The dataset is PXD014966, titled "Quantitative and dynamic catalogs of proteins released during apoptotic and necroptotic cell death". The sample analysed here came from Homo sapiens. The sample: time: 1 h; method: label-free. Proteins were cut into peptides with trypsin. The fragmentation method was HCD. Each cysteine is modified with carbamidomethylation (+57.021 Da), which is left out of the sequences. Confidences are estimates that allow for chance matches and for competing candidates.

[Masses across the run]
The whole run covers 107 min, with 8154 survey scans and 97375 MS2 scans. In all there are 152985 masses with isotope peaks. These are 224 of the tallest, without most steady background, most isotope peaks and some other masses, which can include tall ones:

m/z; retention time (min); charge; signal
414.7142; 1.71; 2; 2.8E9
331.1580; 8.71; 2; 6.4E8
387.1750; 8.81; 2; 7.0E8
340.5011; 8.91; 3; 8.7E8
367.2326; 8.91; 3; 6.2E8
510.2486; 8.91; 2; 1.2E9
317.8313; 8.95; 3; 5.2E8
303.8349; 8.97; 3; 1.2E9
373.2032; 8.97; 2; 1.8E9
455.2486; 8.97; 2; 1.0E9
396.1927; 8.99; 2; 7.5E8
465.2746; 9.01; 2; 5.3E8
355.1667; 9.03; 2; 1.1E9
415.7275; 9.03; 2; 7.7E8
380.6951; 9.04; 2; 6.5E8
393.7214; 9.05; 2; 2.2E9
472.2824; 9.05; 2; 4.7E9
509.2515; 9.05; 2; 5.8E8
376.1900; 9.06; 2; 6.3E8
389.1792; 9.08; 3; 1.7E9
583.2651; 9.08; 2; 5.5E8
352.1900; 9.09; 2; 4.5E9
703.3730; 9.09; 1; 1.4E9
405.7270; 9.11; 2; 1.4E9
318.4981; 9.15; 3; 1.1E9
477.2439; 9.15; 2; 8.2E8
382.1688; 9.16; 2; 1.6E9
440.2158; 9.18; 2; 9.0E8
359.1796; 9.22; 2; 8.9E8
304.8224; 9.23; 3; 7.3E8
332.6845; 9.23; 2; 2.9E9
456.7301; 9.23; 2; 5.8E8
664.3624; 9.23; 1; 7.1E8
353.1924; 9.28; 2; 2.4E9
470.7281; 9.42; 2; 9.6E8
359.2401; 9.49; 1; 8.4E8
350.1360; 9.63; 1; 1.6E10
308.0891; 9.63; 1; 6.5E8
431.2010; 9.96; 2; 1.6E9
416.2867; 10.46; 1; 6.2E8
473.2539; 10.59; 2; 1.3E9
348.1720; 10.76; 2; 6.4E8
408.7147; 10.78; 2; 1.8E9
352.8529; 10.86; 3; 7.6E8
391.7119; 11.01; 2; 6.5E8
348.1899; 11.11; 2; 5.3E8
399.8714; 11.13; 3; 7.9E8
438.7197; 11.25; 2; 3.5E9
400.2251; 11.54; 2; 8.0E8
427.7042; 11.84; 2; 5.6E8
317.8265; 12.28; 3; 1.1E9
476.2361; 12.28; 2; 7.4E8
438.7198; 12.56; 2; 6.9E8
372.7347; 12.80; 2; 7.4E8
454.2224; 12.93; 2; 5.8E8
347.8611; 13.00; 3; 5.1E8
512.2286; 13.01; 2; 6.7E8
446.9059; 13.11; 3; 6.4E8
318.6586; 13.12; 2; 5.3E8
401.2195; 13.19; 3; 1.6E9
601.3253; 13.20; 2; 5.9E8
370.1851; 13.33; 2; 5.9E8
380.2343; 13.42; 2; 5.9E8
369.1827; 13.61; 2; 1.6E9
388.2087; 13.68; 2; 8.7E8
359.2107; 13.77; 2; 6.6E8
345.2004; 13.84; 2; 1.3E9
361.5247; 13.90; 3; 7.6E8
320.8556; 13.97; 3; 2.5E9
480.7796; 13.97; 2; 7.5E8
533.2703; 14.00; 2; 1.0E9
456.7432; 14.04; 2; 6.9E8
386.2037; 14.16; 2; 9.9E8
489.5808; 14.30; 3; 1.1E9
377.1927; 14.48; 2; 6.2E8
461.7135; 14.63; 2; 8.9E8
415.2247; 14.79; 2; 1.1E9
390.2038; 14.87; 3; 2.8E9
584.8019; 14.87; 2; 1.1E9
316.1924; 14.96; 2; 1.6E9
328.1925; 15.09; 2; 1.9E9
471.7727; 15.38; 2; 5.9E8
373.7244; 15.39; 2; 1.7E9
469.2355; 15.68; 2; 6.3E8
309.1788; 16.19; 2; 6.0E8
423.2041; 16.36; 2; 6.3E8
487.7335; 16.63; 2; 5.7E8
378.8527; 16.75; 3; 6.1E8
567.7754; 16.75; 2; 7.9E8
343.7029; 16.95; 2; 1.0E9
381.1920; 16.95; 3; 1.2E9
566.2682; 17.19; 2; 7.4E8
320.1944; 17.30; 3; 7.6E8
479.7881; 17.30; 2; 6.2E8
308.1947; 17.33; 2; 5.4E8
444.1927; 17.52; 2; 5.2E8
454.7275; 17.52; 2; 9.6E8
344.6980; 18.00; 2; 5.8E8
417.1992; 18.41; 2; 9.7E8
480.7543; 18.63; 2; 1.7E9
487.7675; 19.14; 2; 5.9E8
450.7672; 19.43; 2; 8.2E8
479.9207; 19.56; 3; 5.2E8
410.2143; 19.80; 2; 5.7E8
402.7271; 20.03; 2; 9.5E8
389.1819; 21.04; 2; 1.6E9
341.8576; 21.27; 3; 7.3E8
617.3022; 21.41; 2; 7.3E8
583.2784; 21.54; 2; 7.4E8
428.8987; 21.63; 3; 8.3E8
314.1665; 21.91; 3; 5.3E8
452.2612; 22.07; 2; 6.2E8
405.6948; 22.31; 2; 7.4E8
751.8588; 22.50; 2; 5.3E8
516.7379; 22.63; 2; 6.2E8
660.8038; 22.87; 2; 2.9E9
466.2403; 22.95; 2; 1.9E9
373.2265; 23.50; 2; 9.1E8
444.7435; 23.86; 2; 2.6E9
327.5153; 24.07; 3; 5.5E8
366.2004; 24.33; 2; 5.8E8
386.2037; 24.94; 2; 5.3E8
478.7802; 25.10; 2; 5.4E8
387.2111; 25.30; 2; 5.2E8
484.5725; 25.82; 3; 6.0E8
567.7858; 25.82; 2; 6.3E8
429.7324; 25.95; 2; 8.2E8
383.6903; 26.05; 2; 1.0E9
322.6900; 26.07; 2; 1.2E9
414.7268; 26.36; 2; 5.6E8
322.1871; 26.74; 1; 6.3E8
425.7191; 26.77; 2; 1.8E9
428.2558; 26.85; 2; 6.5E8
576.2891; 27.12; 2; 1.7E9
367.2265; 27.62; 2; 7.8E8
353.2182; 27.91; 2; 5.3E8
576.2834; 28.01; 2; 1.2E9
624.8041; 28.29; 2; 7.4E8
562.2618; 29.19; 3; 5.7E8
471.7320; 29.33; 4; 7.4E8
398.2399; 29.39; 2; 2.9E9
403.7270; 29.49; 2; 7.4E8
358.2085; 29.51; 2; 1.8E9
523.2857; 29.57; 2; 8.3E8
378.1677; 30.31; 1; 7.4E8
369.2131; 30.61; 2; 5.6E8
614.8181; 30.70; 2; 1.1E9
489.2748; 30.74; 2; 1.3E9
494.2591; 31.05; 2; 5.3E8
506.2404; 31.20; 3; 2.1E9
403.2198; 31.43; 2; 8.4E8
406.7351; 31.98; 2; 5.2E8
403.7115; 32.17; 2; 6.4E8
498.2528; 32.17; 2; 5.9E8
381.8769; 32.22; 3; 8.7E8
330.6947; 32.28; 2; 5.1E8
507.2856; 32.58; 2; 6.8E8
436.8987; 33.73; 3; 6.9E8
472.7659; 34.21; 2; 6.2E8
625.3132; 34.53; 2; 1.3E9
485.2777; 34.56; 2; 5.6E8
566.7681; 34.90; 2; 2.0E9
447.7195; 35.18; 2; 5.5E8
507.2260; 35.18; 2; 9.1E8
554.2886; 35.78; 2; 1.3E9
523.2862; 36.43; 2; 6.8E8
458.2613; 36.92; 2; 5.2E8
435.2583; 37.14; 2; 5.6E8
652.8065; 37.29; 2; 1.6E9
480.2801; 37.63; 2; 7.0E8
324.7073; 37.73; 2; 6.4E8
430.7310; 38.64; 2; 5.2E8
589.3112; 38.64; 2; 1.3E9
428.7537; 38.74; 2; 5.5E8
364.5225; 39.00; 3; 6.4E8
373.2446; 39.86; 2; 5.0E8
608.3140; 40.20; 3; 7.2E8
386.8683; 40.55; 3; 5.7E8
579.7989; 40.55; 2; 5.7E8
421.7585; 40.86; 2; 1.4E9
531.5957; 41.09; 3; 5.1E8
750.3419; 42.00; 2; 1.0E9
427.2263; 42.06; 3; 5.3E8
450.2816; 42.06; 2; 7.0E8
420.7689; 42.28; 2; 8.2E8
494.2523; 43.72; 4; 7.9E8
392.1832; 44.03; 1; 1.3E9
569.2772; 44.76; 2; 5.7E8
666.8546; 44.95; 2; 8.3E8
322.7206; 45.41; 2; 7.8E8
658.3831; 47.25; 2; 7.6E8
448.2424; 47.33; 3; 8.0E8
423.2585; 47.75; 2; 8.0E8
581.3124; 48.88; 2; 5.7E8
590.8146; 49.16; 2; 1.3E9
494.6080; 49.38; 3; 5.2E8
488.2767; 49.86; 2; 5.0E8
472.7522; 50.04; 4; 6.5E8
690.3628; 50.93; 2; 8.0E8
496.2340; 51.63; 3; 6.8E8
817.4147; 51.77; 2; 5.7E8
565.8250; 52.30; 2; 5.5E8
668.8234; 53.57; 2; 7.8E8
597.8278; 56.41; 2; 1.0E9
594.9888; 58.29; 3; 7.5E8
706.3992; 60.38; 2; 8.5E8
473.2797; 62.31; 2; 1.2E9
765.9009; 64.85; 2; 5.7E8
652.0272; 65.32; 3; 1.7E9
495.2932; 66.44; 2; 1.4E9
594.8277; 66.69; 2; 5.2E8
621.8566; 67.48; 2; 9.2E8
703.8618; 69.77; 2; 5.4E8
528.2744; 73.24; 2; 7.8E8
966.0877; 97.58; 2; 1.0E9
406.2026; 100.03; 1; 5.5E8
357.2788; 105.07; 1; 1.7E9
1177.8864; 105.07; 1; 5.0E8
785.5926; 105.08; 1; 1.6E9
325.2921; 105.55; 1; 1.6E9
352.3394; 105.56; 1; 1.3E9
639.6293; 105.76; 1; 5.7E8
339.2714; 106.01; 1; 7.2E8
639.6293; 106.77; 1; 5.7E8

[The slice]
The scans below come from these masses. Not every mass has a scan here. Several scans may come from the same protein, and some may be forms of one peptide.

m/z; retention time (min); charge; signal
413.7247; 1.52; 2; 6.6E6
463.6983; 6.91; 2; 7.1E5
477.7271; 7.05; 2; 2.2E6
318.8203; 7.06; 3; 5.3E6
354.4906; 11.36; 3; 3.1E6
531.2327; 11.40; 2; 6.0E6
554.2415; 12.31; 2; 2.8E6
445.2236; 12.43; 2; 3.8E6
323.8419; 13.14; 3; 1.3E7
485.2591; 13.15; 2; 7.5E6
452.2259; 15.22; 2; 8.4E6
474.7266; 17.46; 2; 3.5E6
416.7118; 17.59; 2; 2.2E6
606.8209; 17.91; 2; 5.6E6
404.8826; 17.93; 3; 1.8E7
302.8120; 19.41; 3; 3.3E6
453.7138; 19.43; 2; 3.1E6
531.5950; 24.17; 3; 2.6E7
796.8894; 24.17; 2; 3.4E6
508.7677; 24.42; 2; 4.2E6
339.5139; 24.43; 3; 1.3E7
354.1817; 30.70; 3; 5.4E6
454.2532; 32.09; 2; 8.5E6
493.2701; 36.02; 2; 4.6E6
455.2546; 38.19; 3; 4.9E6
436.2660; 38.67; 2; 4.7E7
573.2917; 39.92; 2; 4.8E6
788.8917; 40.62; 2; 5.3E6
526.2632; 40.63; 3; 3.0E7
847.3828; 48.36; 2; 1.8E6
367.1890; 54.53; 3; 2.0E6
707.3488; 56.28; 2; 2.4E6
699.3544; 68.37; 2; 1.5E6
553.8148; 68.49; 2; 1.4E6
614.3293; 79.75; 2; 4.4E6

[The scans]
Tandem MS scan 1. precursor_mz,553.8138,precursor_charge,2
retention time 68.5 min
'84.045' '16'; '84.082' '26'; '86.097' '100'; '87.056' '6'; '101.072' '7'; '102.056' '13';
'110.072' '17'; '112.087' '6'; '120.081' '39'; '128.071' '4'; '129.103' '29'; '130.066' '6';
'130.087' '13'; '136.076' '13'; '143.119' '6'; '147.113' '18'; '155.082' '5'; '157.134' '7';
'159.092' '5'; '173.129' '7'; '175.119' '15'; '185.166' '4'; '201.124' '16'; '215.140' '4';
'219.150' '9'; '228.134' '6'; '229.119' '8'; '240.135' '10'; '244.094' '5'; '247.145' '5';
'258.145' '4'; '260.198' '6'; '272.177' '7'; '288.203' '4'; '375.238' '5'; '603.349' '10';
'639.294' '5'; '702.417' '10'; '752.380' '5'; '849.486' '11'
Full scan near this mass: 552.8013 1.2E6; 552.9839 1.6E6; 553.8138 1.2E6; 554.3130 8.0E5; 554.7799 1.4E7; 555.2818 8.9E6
Candidates: {"ASVFVLDTVR": "confident"}
Protein: DNA polymerase epsilon catalytic subunit A (POLE, Q07864)
Explained peaks: 175.119 -> y1, 375.238 -> y3, 603.349 -> y5, 702.417 -> y6, 849.486 -> y7, 258.145 -> b3, 240.135 -> b3-H2O, 173.129 -> internal TV-CO, 201.124 -> internal TV, 219.150 -> internal VF-CO, 229.119 -> internal LD, 247.145 -> internal VF, 86.097 -> imm. L/I, 112.087 -> imm. R-NH3, 120.081 -> imm. F

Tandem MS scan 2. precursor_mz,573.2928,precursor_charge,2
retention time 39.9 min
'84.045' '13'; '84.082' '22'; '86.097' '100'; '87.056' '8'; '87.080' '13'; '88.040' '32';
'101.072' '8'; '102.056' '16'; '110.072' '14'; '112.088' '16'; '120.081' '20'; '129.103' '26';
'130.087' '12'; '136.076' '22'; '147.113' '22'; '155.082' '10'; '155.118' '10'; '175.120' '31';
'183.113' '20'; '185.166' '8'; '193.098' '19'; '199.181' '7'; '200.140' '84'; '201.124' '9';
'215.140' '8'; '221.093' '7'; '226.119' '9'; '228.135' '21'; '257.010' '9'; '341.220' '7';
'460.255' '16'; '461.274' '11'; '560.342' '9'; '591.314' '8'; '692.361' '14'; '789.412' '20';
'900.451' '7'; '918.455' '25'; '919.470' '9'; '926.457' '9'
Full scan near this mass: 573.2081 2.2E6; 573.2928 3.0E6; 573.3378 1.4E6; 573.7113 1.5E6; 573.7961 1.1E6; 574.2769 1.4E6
Candidates: {"NLENDVNSLK": "confident"}
Protein: Rho-associated protein kinase 2 (ROCK2, O75116)
Explained peaks: 147.113 -> y1, 461.274 -> y4, 560.342 -> y5, 789.412 -> y7, 918.455 -> y8, 228.135 -> b2, 129.103 -> y1-H2O, 130.087 -> y1-NH3, 900.451 -> y8-H2O, 87.056 -> a1, 200.140 -> a2, 183.113 -> internal SL-H2O, 201.124 -> internal SL, 84.045 -> imm. E-H2O, 84.082 -> imm. K-NH3, 86.097 -> imm. L/I, 88.040 -> imm. D, 102.056 -> imm. E

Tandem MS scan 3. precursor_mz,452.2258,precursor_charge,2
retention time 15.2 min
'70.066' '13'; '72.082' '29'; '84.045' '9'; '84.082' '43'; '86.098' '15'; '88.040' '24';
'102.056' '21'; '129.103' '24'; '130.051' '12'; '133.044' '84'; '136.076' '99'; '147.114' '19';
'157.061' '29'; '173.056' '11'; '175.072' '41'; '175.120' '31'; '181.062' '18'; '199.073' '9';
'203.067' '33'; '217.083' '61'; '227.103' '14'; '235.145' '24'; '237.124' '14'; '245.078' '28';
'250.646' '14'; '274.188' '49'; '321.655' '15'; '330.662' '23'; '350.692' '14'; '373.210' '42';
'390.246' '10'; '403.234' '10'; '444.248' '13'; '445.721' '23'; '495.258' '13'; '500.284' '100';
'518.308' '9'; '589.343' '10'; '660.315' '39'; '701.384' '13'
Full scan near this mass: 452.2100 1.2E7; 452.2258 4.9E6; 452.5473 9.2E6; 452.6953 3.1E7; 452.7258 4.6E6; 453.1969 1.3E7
Candidates: {"SDGSLAPEK": "confident"}
Protein: N-acetylgalactosamine kinase (GALK2, Q01415)
Explained peaks: 147.114 -> y1, 373.210 -> y3, 444.248 -> y4, 701.384 -> y7, 203.067 -> b2, 129.103 -> y1-H2O, 175.072 -> a2, 70.066 -> imm. P, 84.045 -> imm. E-H2O, 84.082 -> imm. K-NH3, 86.098 -> imm. L/I, 88.040 -> imm. D, 102.056 -> imm. E

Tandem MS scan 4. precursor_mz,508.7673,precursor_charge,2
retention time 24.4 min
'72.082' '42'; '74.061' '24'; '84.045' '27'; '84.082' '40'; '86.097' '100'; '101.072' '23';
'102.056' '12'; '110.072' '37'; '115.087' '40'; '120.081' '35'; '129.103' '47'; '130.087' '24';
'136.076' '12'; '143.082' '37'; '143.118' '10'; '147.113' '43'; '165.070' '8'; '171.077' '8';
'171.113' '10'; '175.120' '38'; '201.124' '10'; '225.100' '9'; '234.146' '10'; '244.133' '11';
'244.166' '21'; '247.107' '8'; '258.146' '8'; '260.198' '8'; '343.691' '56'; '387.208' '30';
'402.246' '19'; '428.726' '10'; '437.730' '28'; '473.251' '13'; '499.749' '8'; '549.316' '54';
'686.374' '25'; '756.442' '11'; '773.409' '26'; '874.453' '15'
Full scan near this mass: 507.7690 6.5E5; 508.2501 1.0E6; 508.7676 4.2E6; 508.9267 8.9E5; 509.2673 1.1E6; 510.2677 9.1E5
Candidates: {"AATSHFNIR": "confident"}
Protein: N-acetylgalactosamine kinase (GALK2, Q01415)
Explained peaks: 175.120 -> y1, 402.246 -> y3, 549.316 -> y4, 686.374 -> y5, 343.691 -> y5^2+, 773.409 -> y6, 387.208 -> y6^2+, 874.453 -> y7, 437.730 -> y7^2+, 473.251 -> y8^2+, 143.082 -> b2, 244.133 -> b3, 428.726 -> y7-H2O^2+, 115.087 -> a2, 225.100 -> internal SH, 74.061 -> imm. T, 86.097 -> imm. L/I, 110.072 -> imm. H, 120.081 -> imm. F

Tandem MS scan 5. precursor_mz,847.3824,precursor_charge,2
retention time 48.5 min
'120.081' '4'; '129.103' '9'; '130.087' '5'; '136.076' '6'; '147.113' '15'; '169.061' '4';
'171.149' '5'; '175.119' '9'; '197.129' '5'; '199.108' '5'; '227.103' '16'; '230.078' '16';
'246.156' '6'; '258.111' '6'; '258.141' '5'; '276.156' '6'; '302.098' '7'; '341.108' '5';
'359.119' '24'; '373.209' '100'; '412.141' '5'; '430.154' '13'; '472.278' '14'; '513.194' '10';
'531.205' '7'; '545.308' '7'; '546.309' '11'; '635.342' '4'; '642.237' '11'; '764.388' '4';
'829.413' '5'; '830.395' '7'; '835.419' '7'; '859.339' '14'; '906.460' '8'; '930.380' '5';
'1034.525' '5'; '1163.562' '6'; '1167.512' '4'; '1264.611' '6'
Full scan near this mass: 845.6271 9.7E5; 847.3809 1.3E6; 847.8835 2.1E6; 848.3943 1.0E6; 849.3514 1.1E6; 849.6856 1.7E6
Candidates: {"(ac)-SGDGATEQAAEYVPEK": "confident"}
Protein: Cleavage stimulation factor subunit 3 (CSTF3, Q12996)
Explained peaks: 147.113 -> y1, 276.156 -> y2, 373.209 -> y3, 472.278 -> y4, 635.342 -> y5, 764.388 -> y6, 835.419 -> y7, 906.460 -> y8, 1034.525 -> y9, 1163.562 -> y10, 1264.611 -> y11, 302.098 -> b3, 359.119 -> b4, 430.154 -> b5, 531.205 -> b6, 859.339 -> b9, 930.380 -> b10, 129.103 -> y1-H2O, 130.087 -> y1-NH3, 169.061 -> b2-H2O, 341.108 -> b4-H2O, 412.141 -> b5-H2O, 513.194 -> b6-H2O, 642.237 -> b7-H2O, 197.129 -> internal VP, 199.108 -> internal PE-CO, 227.103 -> internal PE, 230.078 -> internal GDG, 258.111 -> internal EQ, 136.076 -> imm. Y

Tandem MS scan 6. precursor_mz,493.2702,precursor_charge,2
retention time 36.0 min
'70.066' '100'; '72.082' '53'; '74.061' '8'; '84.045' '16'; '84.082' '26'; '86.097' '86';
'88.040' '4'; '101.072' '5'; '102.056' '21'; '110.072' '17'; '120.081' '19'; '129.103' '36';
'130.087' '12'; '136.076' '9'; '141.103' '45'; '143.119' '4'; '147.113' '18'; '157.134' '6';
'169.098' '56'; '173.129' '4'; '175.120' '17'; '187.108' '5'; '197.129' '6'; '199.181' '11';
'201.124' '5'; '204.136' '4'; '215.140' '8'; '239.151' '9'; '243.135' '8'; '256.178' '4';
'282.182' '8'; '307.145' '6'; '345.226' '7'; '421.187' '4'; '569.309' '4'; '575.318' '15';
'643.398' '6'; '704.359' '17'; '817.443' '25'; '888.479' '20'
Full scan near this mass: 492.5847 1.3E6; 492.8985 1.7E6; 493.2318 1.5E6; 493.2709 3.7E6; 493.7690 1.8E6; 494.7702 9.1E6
Candidates: {"PALETEGLR": "confident"}
Protein: Selenoprotein S (SELENOS, Q9BQE4)
Explained peaks: 175.120 -> y1, 345.226 -> y3, 575.318 -> y5, 704.359 -> y6, 817.443 -> y7, 888.479 -> y8, 169.098 -> b2, 282.182 -> b3, 141.103 -> a2, 215.140 -> internal LE-CO, 243.135 -> internal LE, 70.066 -> imm. P, 74.061 -> imm. T, 84.045 -> imm. E-H2O, 86.097 -> imm. L/I, 102.056 -> imm. E

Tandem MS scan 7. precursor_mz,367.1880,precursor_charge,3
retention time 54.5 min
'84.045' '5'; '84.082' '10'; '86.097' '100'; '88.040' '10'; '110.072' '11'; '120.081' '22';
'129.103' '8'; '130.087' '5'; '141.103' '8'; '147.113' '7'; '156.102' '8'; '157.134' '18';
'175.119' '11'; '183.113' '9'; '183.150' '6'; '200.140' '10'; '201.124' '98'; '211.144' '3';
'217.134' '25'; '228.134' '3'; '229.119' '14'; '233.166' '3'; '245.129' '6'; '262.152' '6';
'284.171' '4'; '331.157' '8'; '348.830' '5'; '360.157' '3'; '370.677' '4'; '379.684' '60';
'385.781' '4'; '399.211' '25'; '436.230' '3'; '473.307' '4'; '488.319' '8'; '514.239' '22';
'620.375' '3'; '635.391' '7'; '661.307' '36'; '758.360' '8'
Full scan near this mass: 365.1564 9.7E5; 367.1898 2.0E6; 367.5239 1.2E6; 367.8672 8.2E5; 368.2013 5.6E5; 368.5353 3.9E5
Candidates: {"DILPFDHSR": "confident"}
Protein: Tyrosine-protein phosphatase non-receptor type 12 (PTPN12, Q05209)
Explained peaks: 175.119 -> y1, 262.152 -> y2, 399.211 -> y3, 514.239 -> y4, 661.307 -> y5, 331.157 -> y5^2+, 758.360 -> y6, 379.684 -> y6^2+, 436.230 -> y7^2+, 229.119 -> b2, 370.677 -> y6-H2O^2+, 88.040 -> a1, 201.124 -> a2, 183.150 -> internal LP-CO, 211.144 -> internal LP, 217.134 -> internal PF-CO, 245.129 -> internal PF, 360.157 -> internal PFD, 86.097 -> imm. L/I, 110.072 -> imm. H, 120.081 -> imm. F

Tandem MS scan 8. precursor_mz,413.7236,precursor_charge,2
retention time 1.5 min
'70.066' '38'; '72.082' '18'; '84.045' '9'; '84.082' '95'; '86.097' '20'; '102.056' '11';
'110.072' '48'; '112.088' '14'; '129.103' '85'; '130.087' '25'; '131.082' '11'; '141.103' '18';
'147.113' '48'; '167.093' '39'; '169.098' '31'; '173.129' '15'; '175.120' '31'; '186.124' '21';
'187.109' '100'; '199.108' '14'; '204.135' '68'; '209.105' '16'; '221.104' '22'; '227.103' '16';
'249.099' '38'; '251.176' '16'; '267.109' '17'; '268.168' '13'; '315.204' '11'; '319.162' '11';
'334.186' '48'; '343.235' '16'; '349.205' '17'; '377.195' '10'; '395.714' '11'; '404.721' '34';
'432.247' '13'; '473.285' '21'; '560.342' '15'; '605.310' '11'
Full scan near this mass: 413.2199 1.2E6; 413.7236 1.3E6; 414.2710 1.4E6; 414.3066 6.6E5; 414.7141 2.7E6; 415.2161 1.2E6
Candidates: no peptide assigned

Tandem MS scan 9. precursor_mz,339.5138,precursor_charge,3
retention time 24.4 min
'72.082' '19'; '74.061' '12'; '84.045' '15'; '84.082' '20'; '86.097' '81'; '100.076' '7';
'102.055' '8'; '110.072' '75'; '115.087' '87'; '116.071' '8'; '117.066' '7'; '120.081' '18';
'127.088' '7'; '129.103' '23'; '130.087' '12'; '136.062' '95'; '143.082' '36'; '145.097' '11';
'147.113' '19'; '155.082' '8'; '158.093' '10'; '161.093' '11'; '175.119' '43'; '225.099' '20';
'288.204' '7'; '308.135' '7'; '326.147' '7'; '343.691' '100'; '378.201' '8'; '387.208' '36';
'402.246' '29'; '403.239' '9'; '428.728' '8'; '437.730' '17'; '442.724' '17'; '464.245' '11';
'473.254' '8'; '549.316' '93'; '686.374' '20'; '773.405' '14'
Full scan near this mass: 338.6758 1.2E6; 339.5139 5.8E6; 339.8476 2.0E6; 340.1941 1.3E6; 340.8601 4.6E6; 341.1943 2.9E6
Same neutral mass as scan 4, in a different charge state and at about the same time. Recurring here: scan 4's y3, y4, y5, y5^2+, y6, y6^2+, y7^2+ and y8^2+.
Candidates: {"AATSHFNIR": "confident"}
Protein: N-acetylgalactosamine kinase (GALK2, Q01415)
Explained peaks: 175.119 -> y1, 288.204 -> y2, 402.246 -> y3, 549.316 -> y4, 686.374 -> y5, 343.691 -> y5^2+, 773.405 -> y6, 387.208 -> y6^2+, 437.730 -> y7^2+, 473.254 -> y8^2+, 143.082 -> b2, 158.093 -> y1-NH3, 378.201 -> y6-H2O^2+, 428.728 -> y7-H2O^2+, 464.245 -> y8-H2O^2+, 115.087 -> a2, 225.099 -> internal SH, 308.135 -> internal TSH-H2O, 326.147 -> internal TSH, 74.061 -> imm. T, 86.097 -> imm. L/I, 110.072 -> imm. H, 120.081 -> imm. F

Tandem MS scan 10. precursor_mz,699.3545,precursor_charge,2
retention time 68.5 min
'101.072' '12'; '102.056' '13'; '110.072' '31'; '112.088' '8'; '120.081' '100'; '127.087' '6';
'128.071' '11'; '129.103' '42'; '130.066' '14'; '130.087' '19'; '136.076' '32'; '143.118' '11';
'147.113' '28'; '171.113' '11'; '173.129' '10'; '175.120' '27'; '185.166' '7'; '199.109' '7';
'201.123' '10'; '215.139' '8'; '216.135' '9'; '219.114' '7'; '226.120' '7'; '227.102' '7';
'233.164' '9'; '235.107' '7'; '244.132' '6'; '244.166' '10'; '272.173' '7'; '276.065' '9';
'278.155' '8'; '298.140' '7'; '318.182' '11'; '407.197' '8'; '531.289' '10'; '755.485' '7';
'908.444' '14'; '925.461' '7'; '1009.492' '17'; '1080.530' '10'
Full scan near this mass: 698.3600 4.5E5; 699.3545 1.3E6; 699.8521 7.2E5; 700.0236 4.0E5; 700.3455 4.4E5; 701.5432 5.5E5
Candidates: {"LGFATSSDVIEMK": "confident"}
Protein: Exosome RNA helicase MTR4 (MTREX, P42285)
Explained peaks: 147.113 -> y1, 278.155 -> y2, 407.197 -> y3, 908.444 -> y8, 1009.492 -> y9, 1080.530 -> y10, 171.113 -> b2, 318.182 -> b3, 129.103 -> y1-H2O, 130.087 -> y1-NH3, 143.118 -> a2, 219.114 -> internal FA, 102.056 -> imm. E, 120.081 -> imm. F

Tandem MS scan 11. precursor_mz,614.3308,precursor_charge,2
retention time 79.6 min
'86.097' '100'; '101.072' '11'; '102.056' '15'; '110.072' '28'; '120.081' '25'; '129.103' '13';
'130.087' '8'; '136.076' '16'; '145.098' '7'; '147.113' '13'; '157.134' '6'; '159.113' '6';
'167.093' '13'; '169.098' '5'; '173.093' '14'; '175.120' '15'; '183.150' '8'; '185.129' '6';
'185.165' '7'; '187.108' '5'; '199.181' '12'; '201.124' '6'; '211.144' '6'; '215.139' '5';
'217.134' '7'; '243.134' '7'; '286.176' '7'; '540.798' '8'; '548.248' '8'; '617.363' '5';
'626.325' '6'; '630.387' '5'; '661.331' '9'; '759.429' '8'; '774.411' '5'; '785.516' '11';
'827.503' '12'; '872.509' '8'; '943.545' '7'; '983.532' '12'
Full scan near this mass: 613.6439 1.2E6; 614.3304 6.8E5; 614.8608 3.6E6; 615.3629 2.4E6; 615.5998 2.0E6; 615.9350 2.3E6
Candidates: {"FPPLFPEGPAR": "fairly confident"}
Protein: DNA polymerase epsilon catalytic subunit A (POLE, Q07864)
Explained peaks: 175.120 -> y1, 626.325 -> y6, 983.532 -> y9, 540.798 -> y10^2+, 217.134 -> a2, 86.097 -> imm. L/I, 102.056 -> imm. E, 120.081 -> imm. F

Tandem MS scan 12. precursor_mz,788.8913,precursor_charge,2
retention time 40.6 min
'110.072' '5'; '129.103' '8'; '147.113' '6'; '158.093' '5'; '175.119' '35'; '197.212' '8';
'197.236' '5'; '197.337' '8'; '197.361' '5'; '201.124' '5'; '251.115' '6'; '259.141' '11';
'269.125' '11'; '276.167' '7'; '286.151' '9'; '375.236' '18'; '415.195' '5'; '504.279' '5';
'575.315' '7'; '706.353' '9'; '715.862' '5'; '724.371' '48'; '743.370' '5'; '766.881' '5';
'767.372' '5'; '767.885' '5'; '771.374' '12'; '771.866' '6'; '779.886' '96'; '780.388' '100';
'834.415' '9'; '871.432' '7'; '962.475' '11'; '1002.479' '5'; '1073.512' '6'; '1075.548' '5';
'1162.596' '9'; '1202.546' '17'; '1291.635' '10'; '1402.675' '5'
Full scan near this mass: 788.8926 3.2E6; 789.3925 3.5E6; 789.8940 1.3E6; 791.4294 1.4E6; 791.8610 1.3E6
Candidates: {"ERESLQQMAEVTR": "confident"}
Protein: Glucosidase 2 subunit beta (PRKCSH, P14314)
Explained peaks: 175.119 -> y1, 276.167 -> y2, 375.236 -> y3, 504.279 -> y4, 575.315 -> y5, 706.353 -> y6, 834.415 -> y7, 962.475 -> y8, 1075.548 -> y9, 1162.596 -> y10, 1291.635 -> y11, 724.371 -> y12^2+, 286.151 -> b2, 415.195 -> b3, 743.370 -> b6, 871.432 -> b7, 1002.479 -> b8, 1073.512 -> b9, 1202.546 -> b10, 1402.675 -> b12, 158.093 -> y1-NH3, 259.141 -> y2-NH3, 715.862 -> y12-NH3^2+, 269.125 -> b2-NH3, 779.886 -> p-H2O^2+, 780.388 -> p-NH3^2+, 201.124 -> internal SL

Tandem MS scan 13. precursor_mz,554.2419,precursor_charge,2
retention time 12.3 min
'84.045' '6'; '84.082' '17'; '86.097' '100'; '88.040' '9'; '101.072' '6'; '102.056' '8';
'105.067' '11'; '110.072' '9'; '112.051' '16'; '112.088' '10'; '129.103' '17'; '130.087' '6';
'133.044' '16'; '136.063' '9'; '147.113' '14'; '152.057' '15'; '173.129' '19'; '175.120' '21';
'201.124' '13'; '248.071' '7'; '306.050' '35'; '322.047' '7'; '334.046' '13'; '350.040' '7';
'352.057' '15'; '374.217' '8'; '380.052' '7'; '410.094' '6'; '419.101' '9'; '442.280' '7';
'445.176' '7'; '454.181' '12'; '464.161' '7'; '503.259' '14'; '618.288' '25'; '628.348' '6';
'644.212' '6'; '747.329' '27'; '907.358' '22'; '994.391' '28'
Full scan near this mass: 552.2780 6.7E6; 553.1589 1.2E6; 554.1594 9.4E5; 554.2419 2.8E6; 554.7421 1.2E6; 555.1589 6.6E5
Candidates: {"ISCEDEQAR": "confident"}
Protein: Tyrosine-protein phosphatase non-receptor type 12 (PTPN12, Q05209)
Explained peaks: 175.120 -> y1, 374.217 -> y3, 503.259 -> y4, 618.288 -> y5, 747.329 -> y6, 907.358 -> y7, 454.181 -> y7^2+, 994.391 -> y8, 201.124 -> b2, 445.176 -> y7-H2O^2+, 173.129 -> a2, 248.071 -> internal SC, 84.045 -> imm. E-H2O, 86.097 -> imm. L/I, 88.040 -> imm. D, 101.072 -> imm. Q, 102.056 -> imm. E, 112.088 -> imm. R-NH3, 133.044 -> imm. C(cam)

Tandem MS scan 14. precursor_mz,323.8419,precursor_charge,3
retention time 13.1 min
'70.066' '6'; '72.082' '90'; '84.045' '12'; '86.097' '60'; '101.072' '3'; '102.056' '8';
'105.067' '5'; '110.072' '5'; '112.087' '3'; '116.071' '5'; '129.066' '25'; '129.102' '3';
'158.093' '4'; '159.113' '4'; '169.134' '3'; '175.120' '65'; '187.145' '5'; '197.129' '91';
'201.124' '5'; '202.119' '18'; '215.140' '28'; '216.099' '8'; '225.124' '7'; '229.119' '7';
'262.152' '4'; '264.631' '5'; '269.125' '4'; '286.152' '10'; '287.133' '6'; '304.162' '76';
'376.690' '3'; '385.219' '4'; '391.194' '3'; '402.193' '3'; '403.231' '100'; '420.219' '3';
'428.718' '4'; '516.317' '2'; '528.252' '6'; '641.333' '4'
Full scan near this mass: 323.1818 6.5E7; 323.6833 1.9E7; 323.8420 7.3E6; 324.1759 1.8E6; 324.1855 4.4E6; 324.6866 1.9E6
Candidates: {"LSQLHESR": "confident"}
Protein: Epidermal growth factor receptor substrate 15-like 1 (EPS15L1, Q9UBC2)
Explained peaks: 175.120 -> y1, 262.152 -> y2, 391.194 -> y3, 528.252 -> y4, 264.631 -> y4^2+, 641.333 -> y5, 428.718 -> y7^2+, 201.124 -> b2, 158.093 -> y1-NH3, 376.690 -> y6-NH3^2+, 84.045 -> imm. E-H2O, 86.097 -> imm. L/I, 101.072 -> imm. Q, 102.056 -> imm. E, 110.072 -> imm. H, 112.087 -> imm. R-NH3

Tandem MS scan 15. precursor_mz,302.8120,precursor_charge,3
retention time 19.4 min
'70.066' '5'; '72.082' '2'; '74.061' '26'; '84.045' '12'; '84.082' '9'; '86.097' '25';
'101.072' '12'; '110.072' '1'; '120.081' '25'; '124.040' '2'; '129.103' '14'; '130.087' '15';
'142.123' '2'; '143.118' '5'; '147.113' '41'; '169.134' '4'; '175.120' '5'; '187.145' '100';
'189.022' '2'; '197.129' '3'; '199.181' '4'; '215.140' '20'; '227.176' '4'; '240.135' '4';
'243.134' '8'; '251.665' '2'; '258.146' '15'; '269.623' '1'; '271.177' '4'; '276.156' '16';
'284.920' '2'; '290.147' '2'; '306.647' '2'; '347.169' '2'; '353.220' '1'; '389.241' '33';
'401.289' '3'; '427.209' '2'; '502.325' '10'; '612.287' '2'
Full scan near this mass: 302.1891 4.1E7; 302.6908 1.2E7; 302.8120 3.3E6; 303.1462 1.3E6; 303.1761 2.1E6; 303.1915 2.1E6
Candidates: {"FFGQHDR": "fairly confident"}
Protein: MYND-type zinc finger-containing chromatin reader ZMYND8 (ZMYND8, Q9ULU4)
Explained peaks: 175.120 -> y1, 290.147 -> y2, 427.209 -> y3, 612.287 -> y5, 306.647 -> y5^2+, 269.623 -> y4-NH3^2+, 84.045 -> imm. Q-NH3, 101.072 -> imm. Q, 110.072 -> imm. H, 120.081 -> imm. F

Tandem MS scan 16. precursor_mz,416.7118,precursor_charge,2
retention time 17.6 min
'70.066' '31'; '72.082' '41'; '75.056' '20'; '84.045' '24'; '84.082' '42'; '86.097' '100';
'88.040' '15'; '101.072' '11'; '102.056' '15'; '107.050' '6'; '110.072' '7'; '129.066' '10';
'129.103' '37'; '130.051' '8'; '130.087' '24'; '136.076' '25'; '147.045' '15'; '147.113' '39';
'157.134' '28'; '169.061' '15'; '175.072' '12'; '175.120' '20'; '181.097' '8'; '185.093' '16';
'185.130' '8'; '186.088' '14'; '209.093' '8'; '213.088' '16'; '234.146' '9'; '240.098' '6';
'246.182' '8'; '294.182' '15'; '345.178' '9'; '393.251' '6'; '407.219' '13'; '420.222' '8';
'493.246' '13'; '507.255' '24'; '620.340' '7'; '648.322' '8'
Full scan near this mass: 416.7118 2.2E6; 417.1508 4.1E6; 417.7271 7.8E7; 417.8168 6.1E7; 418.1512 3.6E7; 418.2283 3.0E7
Candidates: {"DPLSASSR": "fairly confident"}
Protein: E3 ubiquitin-protein ligase UBR5 (UBR5, O95071)
Explained peaks: 175.120 -> y1, 420.222 -> y4, 507.255 -> y5, 620.340 -> y6, 213.088 -> b2, 88.040 -> a1, 185.093 -> a2, 70.066 -> imm. P, 86.097 -> imm. L/I

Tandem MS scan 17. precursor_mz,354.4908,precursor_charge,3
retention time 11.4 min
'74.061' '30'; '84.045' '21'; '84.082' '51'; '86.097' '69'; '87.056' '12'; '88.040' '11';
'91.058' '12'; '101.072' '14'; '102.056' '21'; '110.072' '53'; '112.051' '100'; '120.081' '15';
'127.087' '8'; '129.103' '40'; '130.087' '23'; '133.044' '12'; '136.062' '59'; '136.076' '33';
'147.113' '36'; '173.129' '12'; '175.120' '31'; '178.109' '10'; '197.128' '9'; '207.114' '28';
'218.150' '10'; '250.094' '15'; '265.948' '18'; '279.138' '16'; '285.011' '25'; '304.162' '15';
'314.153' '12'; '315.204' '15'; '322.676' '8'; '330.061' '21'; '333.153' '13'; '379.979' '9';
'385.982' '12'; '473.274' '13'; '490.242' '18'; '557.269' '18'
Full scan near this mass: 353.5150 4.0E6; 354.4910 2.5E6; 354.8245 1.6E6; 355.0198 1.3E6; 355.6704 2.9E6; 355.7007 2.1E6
Candidates: {"M(ox)DEISDHAK": "confident"}
Protein: Eukaryotic translation initiation factor 5 (EIF5, P55010)
Explained peaks: 147.113 -> y1, 74.061 -> y1^2+, 218.150 -> y2, 178.109 -> y3^2+, 557.269 -> y5, 279.138 -> y5^2+, 129.103 -> y1-H2O, 130.087 -> y1-NH3, 84.045 -> imm. E-H2O, 84.082 -> imm. K-NH3, 86.097 -> imm. L/I, 88.040 -> imm. D, 102.056 -> imm. E, 110.072 -> imm. H

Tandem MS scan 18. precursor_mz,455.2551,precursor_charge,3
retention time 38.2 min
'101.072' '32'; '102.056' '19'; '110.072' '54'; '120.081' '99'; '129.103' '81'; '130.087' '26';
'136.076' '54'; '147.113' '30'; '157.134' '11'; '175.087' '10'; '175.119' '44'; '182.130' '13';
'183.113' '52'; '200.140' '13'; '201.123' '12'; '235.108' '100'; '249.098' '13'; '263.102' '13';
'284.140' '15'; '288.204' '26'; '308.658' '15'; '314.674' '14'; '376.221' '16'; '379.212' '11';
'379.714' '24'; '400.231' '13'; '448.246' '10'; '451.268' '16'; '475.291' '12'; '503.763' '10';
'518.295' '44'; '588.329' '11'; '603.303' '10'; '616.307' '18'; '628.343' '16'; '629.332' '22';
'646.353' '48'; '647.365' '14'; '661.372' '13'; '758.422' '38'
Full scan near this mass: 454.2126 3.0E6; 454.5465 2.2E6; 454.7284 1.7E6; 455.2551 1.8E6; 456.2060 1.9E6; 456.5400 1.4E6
Candidates: {"QVLQHPWVTQK": "confident"}
Protein: Ribosomal protein S6 kinase alpha-1 (RPS6KA1, Q15418)
Explained peaks: 147.113 -> y1, 376.221 -> y3, 475.291 -> y4, 661.372 -> y5, 758.422 -> y6, 379.714 -> y6^2+, 448.246 -> y7^2+, 129.103 -> y1-H2O, 130.087 -> y1-NH3, 503.763 -> y8-NH3^2+, 451.268 -> b4-H2O, 588.329 -> b5-H2O, 101.072 -> a1, 200.140 -> a2, 379.212 -> internal LQH, 110.072 -> imm. H

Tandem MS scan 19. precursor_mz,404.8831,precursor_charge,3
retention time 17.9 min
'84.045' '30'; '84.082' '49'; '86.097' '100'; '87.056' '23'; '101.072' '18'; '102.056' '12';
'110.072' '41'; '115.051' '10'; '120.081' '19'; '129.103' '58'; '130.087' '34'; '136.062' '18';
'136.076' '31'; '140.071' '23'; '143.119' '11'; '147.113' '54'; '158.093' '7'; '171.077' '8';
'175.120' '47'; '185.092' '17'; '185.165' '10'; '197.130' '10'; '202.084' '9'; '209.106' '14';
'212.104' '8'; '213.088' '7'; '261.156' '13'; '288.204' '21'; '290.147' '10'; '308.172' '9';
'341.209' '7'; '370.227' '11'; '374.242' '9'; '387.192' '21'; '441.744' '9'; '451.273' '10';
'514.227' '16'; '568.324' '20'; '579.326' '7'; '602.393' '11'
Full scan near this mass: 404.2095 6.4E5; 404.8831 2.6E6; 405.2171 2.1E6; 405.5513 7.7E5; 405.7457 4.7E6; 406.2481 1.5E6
Candidates: {"QTTSNLGHLNK": "confident"}
Protein: 26S proteasome non-ATPase regulatory subunit 14 (PSMD14, O00487)
Explained peaks: 147.113 -> y1, 261.156 -> y2, 374.242 -> y3, 568.324 -> y5, 341.209 -> y6^2+, 441.744 -> y8^2+, 129.103 -> y1-H2O, 130.087 -> y1-NH3, 212.104 -> b2-H2O, 213.088 -> b2-NH3, 514.227 -> b5-H2O, 101.072 -> a1, 308.172 -> internal LGH, 84.045 -> imm. Q-NH3, 84.082 -> imm. K-NH3, 86.097 -> imm. L/I, 87.056 -> imm. N, 110.072 -> imm. H

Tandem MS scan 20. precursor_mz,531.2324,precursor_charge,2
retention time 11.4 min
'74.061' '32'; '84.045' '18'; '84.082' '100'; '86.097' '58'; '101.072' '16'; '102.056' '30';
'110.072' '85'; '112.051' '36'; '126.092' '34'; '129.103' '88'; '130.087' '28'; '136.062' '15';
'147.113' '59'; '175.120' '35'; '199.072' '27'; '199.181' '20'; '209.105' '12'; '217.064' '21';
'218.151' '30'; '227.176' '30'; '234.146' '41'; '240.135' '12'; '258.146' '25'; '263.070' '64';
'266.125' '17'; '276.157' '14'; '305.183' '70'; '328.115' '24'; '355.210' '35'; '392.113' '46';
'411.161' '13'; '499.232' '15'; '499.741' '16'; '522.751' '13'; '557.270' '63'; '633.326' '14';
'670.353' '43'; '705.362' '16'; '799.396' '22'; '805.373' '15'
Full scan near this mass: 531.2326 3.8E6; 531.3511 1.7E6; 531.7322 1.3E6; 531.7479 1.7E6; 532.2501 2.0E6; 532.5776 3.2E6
The same neutral mass as scan 17, at another charge and at about the same time. Shared peaks include scan 17's y1, y2 and y5.
Candidates: {"M(ox)DEISDHAK": "confident"}
Protein: Eukaryotic translation initiation factor 5 (EIF5, P55010)
Explained peaks: 147.113 -> y1, 218.151 -> y2, 355.210 -> y3, 557.270 -> y5, 670.353 -> y6, 799.396 -> y7, 263.070 -> b2, 392.113 -> b3, 129.103 -> y1-H2O, 130.087 -> y1-NH3, 199.072 -> b2-CH4SO, 328.115 -> b3-CH4SO, 499.232 -> p-CH4SO^2+, 411.161 -> internal SDHA, 84.045 -> imm. E-H2O, 84.082 -> imm. K-NH3, 86.097 -> imm. L/I, 102.056 -> imm. E, 110.072 -> imm. H

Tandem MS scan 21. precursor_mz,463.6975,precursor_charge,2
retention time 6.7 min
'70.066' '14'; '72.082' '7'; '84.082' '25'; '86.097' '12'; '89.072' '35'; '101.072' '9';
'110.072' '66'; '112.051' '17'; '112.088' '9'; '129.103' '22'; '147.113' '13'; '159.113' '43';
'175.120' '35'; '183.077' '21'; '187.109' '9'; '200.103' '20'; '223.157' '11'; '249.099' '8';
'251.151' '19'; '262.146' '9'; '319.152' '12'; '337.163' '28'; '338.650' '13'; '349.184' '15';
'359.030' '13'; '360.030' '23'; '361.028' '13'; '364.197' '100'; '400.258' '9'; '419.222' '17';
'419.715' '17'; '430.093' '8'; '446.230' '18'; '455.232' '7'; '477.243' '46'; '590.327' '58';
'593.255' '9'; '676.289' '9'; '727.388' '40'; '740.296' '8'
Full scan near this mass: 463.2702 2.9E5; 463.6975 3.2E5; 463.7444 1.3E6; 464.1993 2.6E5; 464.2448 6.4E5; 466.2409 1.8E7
Candidates: {"SVM(ox)ESSDR": "fairly confident"}
Protein: Nucleoporin NUP35 (NUP35, Q8NFH5)
Explained peaks: 175.120 -> y1, 593.255 -> y5, 740.296 -> y6, 187.109 -> b2, 676.289 -> y6-CH4SO, 159.113 -> a2, 72.082 -> imm. V, 112.088 -> imm. R-NH3
Probably co-isolated: AQHLQSSR (2+), giving 200.103 -> b2, 337.163 -> b3, 349.184 -> y3, 477.243 -> y4, 590.327 -> y5, 727.388 -> y6

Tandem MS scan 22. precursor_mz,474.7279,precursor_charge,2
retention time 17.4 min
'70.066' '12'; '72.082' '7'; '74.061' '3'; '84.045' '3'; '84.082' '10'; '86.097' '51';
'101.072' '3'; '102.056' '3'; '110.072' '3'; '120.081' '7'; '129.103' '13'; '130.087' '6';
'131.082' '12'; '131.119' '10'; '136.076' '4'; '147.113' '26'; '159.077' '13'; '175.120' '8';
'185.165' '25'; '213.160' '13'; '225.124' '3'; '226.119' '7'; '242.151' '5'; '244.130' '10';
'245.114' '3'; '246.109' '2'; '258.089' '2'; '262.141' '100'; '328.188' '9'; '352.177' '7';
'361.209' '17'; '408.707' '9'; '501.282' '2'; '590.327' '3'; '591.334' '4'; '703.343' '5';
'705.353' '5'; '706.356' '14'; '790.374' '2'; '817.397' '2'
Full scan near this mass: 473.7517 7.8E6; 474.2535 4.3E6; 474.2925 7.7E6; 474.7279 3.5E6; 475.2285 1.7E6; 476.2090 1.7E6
Candidates: {"SASPCIADK": "confident"}
Protein: Tyrosine-protein phosphatase non-receptor type 12 (PTPN12, Q05209)
Explained peaks: 147.113 -> y1, 262.141 -> y2, 703.343 -> y6, 352.177 -> y6^2+, 790.374 -> y7, 159.077 -> b2, 246.109 -> b3, 129.103 -> y1-H2O, 130.087 -> y1-NH3, 244.130 -> y2-H2O, 245.114 -> y2-NH3, 131.082 -> a2, 258.089 -> internal PC, 70.066 -> imm. P, 84.082 -> imm. K-NH3, 86.097 -> imm. L/I

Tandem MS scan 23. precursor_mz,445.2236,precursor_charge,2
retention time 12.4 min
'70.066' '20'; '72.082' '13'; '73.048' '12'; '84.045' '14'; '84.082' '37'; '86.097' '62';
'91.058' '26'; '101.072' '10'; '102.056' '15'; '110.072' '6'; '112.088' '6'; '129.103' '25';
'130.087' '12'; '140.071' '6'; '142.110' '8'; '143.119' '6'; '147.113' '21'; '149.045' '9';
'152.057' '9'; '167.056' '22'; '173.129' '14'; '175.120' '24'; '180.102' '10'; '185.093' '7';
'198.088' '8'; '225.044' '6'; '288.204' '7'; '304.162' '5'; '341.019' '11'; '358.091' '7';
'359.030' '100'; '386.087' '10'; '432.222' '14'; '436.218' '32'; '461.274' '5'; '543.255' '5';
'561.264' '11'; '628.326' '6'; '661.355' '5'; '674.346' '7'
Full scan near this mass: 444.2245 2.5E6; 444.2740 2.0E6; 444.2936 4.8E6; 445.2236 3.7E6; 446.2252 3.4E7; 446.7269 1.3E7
Candidates: {"QSLEQER": "confident"}
Protein: MYND-type zinc finger-containing chromatin reader ZMYND8 (ZMYND8, Q9ULU4)
Explained peaks: 175.120 -> y1, 304.162 -> y2, 432.222 -> y3, 561.264 -> y4, 674.346 -> y5, 543.255 -> y4-H2O, 198.088 -> b2-H2O, 101.072 -> a1, 436.218 -> p-H2O^2+, 84.045 -> imm. E-H2O, 86.097 -> imm. L/I, 102.056 -> imm. E, 112.088 -> imm. R-NH3

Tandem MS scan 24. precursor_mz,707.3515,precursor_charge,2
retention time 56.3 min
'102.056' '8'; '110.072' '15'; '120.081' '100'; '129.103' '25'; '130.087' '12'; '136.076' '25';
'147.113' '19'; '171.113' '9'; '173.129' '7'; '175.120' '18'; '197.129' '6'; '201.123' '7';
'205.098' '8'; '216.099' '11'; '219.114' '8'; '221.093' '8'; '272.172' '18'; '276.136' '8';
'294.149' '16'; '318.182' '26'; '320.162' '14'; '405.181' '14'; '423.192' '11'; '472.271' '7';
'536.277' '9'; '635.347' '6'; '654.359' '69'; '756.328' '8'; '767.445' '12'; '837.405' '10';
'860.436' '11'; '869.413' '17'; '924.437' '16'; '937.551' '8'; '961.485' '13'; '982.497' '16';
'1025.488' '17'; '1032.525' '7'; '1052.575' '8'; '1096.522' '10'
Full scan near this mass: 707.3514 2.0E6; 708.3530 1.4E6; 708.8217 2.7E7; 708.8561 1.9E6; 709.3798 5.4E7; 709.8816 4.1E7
Relative to scan 10, the neutral mass is about 15.99 Da heavier. Shared peaks include that scan's b2, b3 and y1. Shifted by that mass: scan 10's y2 to 294.149, y3 to 423.192, y8 to 924.437, y9 to 1025.488, y10 to 1096.522.
Candidates: {"LGFATSSDVIEM(ox)K": "confident"}
Protein: Exosome RNA helicase MTR4 (MTREX, P42285)
Explained peaks: 147.113 -> y1, 294.149 -> y2, 423.192 -> y3, 536.277 -> y4, 635.347 -> y5, 837.405 -> y7, 924.437 -> y8, 1025.488 -> y9, 1096.522 -> y10, 171.113 -> b2, 318.182 -> b3, 129.103 -> y1-H2O, 130.087 -> y1-NH3, 405.181 -> y3-H2O, 860.436 -> y8-CH4SO, 961.485 -> y9-CH4SO, 1032.525 -> y10-CH4SO, 205.098 -> internal GF, 219.114 -> internal FA, 276.136 -> internal GFA, 320.162 -> internal FAT, 102.056 -> imm. E, 120.081 -> imm. F
Probably co-isolated: SQM(ox)DGLIPGVEPR (2+), giving 175.120 -> y1, 216.099 -> b2, 272.172 -> y2, 654.359 -> y6, 767.445 -> y7, 937.551 -> y9, 1052.575 -> y10

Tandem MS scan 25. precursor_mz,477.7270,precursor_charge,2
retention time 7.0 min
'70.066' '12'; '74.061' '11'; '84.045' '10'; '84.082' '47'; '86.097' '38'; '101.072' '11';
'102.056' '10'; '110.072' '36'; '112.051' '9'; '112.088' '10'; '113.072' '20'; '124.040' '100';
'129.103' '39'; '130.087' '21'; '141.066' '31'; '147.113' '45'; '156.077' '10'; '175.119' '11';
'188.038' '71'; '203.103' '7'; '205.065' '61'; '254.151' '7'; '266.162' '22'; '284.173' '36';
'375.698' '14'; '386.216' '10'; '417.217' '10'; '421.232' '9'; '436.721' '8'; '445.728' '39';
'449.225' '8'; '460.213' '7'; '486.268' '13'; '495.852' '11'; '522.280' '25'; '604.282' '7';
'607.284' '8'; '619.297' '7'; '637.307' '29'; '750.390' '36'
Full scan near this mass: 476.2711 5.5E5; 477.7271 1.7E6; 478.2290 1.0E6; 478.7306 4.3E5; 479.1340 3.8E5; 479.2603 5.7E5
Candidates: {"GM(ox)LDTHHK": "confident"}
Protein: Eukaryotic translation initiation factor 5 (EIF5, P55010)
Explained peaks: 147.113 -> y1, 284.173 -> y2, 421.232 -> y3, 522.280 -> y4, 637.307 -> y5, 750.390 -> y6, 375.698 -> y6^2+, 205.065 -> b2, 129.103 -> y1-H2O, 130.087 -> y1-NH3, 266.162 -> y2-H2O, 619.297 -> y5-H2O, 141.066 -> b2-CH4SO, 254.151 -> b3-CH4SO, 607.284 -> b6-CH4SO, 445.728 -> p-CH4SO^2+, 74.061 -> imm. T, 84.082 -> imm. K-NH3, 86.097 -> imm. L/I, 110.072 -> imm. H

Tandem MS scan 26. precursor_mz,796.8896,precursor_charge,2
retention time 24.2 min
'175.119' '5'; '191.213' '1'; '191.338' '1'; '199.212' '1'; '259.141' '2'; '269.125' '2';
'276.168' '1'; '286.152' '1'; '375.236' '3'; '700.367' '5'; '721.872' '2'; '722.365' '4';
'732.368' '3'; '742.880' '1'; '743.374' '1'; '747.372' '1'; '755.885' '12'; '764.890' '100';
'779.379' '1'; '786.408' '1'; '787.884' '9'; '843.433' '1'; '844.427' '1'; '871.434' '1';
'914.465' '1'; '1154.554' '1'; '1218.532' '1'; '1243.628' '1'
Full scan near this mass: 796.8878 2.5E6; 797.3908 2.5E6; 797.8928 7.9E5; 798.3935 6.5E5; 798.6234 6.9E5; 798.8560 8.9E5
Against scan 12, this peptide measures about 16.00 Da heavier. The peaks in common include scan 12's b2, b6, b7, y1, y2 and y3. Shifted by that mass, divided by the ion's charge: that scan's b10 to 1218.532, y12^2+ to 732.368.
Candidates: {"ERESLQQM(ox)AEVTR": "confident"}
Protein: Glucosidase 2 subunit beta (PRKCSH, P14314)
Explained peaks: 175.119 -> y1, 276.168 -> y2, 375.236 -> y3, 732.368 -> y12^2+, 286.152 -> b2, 743.374 -> b6, 871.434 -> b7, 1218.532 -> b10, 259.141 -> y2-NH3, 786.408 -> y7-CH4SO, 1243.628 -> y11-CH4SO, 700.367 -> y12-CH4SO^2+, 269.125 -> b2-NH3, 1154.554 -> b10-CH4SO, 843.433 -> a7, 764.890 -> p-CH4SO^2+, 787.884 -> p-H2O^2+

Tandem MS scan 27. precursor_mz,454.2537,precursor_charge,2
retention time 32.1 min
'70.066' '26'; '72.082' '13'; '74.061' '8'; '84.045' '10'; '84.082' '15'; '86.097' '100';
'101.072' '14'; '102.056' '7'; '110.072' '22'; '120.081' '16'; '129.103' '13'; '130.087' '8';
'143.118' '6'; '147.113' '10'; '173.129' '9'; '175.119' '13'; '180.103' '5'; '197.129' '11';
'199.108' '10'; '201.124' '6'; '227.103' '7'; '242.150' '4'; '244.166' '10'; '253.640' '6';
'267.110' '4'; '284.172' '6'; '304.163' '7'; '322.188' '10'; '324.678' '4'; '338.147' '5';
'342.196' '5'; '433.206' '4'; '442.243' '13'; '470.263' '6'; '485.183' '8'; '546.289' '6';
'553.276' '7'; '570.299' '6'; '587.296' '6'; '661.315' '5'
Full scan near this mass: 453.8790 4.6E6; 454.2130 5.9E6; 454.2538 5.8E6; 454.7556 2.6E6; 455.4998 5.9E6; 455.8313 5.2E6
Candidates: {"(pyro)-QLLQSAHK": "confident"}
Protein: Anamorsin (CIAPIN1, Q6FI81)
Explained peaks: 147.113 -> y1, 284.172 -> y2, 442.243 -> y4, 570.299 -> y5, 342.196 -> y6^2+, 129.103 -> y1-H2O, 130.087 -> y1-NH3, 553.276 -> y5-NH3, 84.045 -> a1, 197.129 -> a2, 242.150 -> internal LQ, 84.082 -> imm. K-NH3, 86.097 -> imm. L/I, 101.072 -> imm. Q, 110.072 -> imm. H
Probably co-isolated: HEAM(ox)ITDLEER (3+), giving 175.119 -> y1, 267.110 -> b2, 304.163 -> y2, 338.147 -> b3, 433.206 -> y3, 485.183 -> b4, 546.289 -> y4, 661.315 -> y5

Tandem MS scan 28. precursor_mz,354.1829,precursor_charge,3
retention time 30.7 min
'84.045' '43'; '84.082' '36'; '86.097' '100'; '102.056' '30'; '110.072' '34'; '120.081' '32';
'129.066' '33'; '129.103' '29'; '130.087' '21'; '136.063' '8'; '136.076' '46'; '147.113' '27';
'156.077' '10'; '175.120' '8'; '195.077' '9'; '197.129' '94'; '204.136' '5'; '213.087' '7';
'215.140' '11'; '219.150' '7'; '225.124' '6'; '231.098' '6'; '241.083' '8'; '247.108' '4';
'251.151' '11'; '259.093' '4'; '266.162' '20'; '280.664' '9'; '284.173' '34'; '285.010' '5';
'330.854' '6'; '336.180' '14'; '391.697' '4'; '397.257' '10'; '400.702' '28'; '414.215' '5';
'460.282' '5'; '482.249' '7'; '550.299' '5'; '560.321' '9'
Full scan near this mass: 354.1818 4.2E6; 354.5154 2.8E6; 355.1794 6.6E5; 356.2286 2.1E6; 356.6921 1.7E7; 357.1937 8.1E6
Candidates: {"EIEEYIHK": "confident"}
Protein: Exosome RNA helicase MTR4 (MTREX, P42285)
Explained peaks: 147.113 -> y1, 284.173 -> y2, 397.257 -> y3, 560.321 -> y4, 280.664 -> y4^2+, 129.103 -> y1-H2O, 130.087 -> y1-NH3, 266.162 -> y2-H2O, 336.180 -> y5-H2O^2+, 400.702 -> y6-H2O^2+, 225.124 -> b2-H2O, 102.056 -> a1, 215.140 -> a2, 231.098 -> internal EE-CO, 241.083 -> internal EE-H2O, 251.151 -> internal IH, 259.093 -> internal EE, 414.215 -> internal YIH, 84.045 -> imm. E-H2O, 84.082 -> imm. K-NH3, 86.097 -> imm. L/I, 110.072 -> imm. H, 136.076 -> imm. Y

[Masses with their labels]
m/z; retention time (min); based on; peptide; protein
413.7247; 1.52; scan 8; unassigned; -
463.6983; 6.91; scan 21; SVM(ox)ESSDR; NUP35
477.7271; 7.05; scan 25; GM(ox)LDTHHK; EIF5
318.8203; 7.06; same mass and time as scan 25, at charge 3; GM(ox)LDTHHK; EIF5
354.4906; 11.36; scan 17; M(ox)DEISDHAK; EIF5
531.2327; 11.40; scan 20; M(ox)DEISDHAK; EIF5
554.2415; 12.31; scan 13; ISCEDEQAR; PTPN12
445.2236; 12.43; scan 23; QSLEQER; ZMYND8
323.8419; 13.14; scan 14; LSQLHESR; EPS15L1
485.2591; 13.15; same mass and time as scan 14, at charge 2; LSQLHESR; EPS15L1
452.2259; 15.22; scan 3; SDGSLAPEK; GALK2
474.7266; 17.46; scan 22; SASPCIADK; PTPN12
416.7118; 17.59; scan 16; DPLSASSR; UBR5
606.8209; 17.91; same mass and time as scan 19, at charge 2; QTTSNLGHLNK; PSMD14
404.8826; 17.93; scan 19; QTTSNLGHLNK; PSMD14
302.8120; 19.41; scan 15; FFGQHDR; ZMYND8
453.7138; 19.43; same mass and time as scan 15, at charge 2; FFGQHDR; ZMYND8
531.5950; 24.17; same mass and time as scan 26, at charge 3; ERESLQQM(ox)AEVTR; PRKCSH
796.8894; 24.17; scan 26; ERESLQQM(ox)AEVTR; PRKCSH
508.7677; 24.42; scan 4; AATSHFNIR; GALK2
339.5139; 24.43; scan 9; AATSHFNIR; GALK2
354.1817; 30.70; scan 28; EIEEYIHK; MTREX
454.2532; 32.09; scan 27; (pyro)-QLLQSAHK; CIAPIN1
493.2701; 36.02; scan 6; PALETEGLR; SELENOS
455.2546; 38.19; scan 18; QVLQHPWVTQK; RPS6KA1
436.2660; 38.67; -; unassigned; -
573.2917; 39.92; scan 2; NLENDVNSLK; ROCK2
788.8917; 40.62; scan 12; ERESLQQMAEVTR; PRKCSH
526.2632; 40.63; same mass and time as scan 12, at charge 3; ERESLQQMAEVTR; PRKCSH
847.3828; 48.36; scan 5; (ac)-SGDGATEQAAEYVPEK; CSTF3
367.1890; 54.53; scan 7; DILPFDHSR; PTPN12
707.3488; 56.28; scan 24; LGFATSSDVIEM(ox)K; MTREX
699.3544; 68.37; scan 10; LGFATSSDVIEMK; MTREX
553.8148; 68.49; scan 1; ASVFVLDTVR; POLE
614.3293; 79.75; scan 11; FPPLFPEGPAR; POLE

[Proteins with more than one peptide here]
- Scans 1 and 11: 2 peptides of DNA polymerase epsilon catalytic subunit A (POLE, Q07864). These scans cover residues 695-705 and 1510-1519 of its 2286 residues.
- Scans 3, 4 and 9: 2 peptides of N-acetylgalactosamine kinase (GALK2, Q01415). These scans cover residues 235-243 and 432-440 of its 458 residues.
- Scans 7, 13 and 22: 3 peptides of Tyrosine-protein phosphatase non-receptor type 12 (PTPN12, Q05209). These scans cover residues 66-74, 162-170 and 466-474 of its 780 residues.
- Scans 10, 24 and 28: 2 peptides of Exosome RNA helicase MTR4 (MTREX, P42285). These scans cover residues 639-646 and 861-873 of its 1042 residues.
- Scans 15 and 23: 2 peptides of MYND-type zinc finger-containing chromatin reader ZMYND8 (ZMYND8, Q9ULU4). These scans cover residues 307-313 and 994-1000 of its 1186 residues.
- Scans 17, 20 and 25: 2 peptides of Eukaryotic translation initiation factor 5 (EIF5, P55010). These scans cover residues 129-136 and 216-224 of its 431 residues.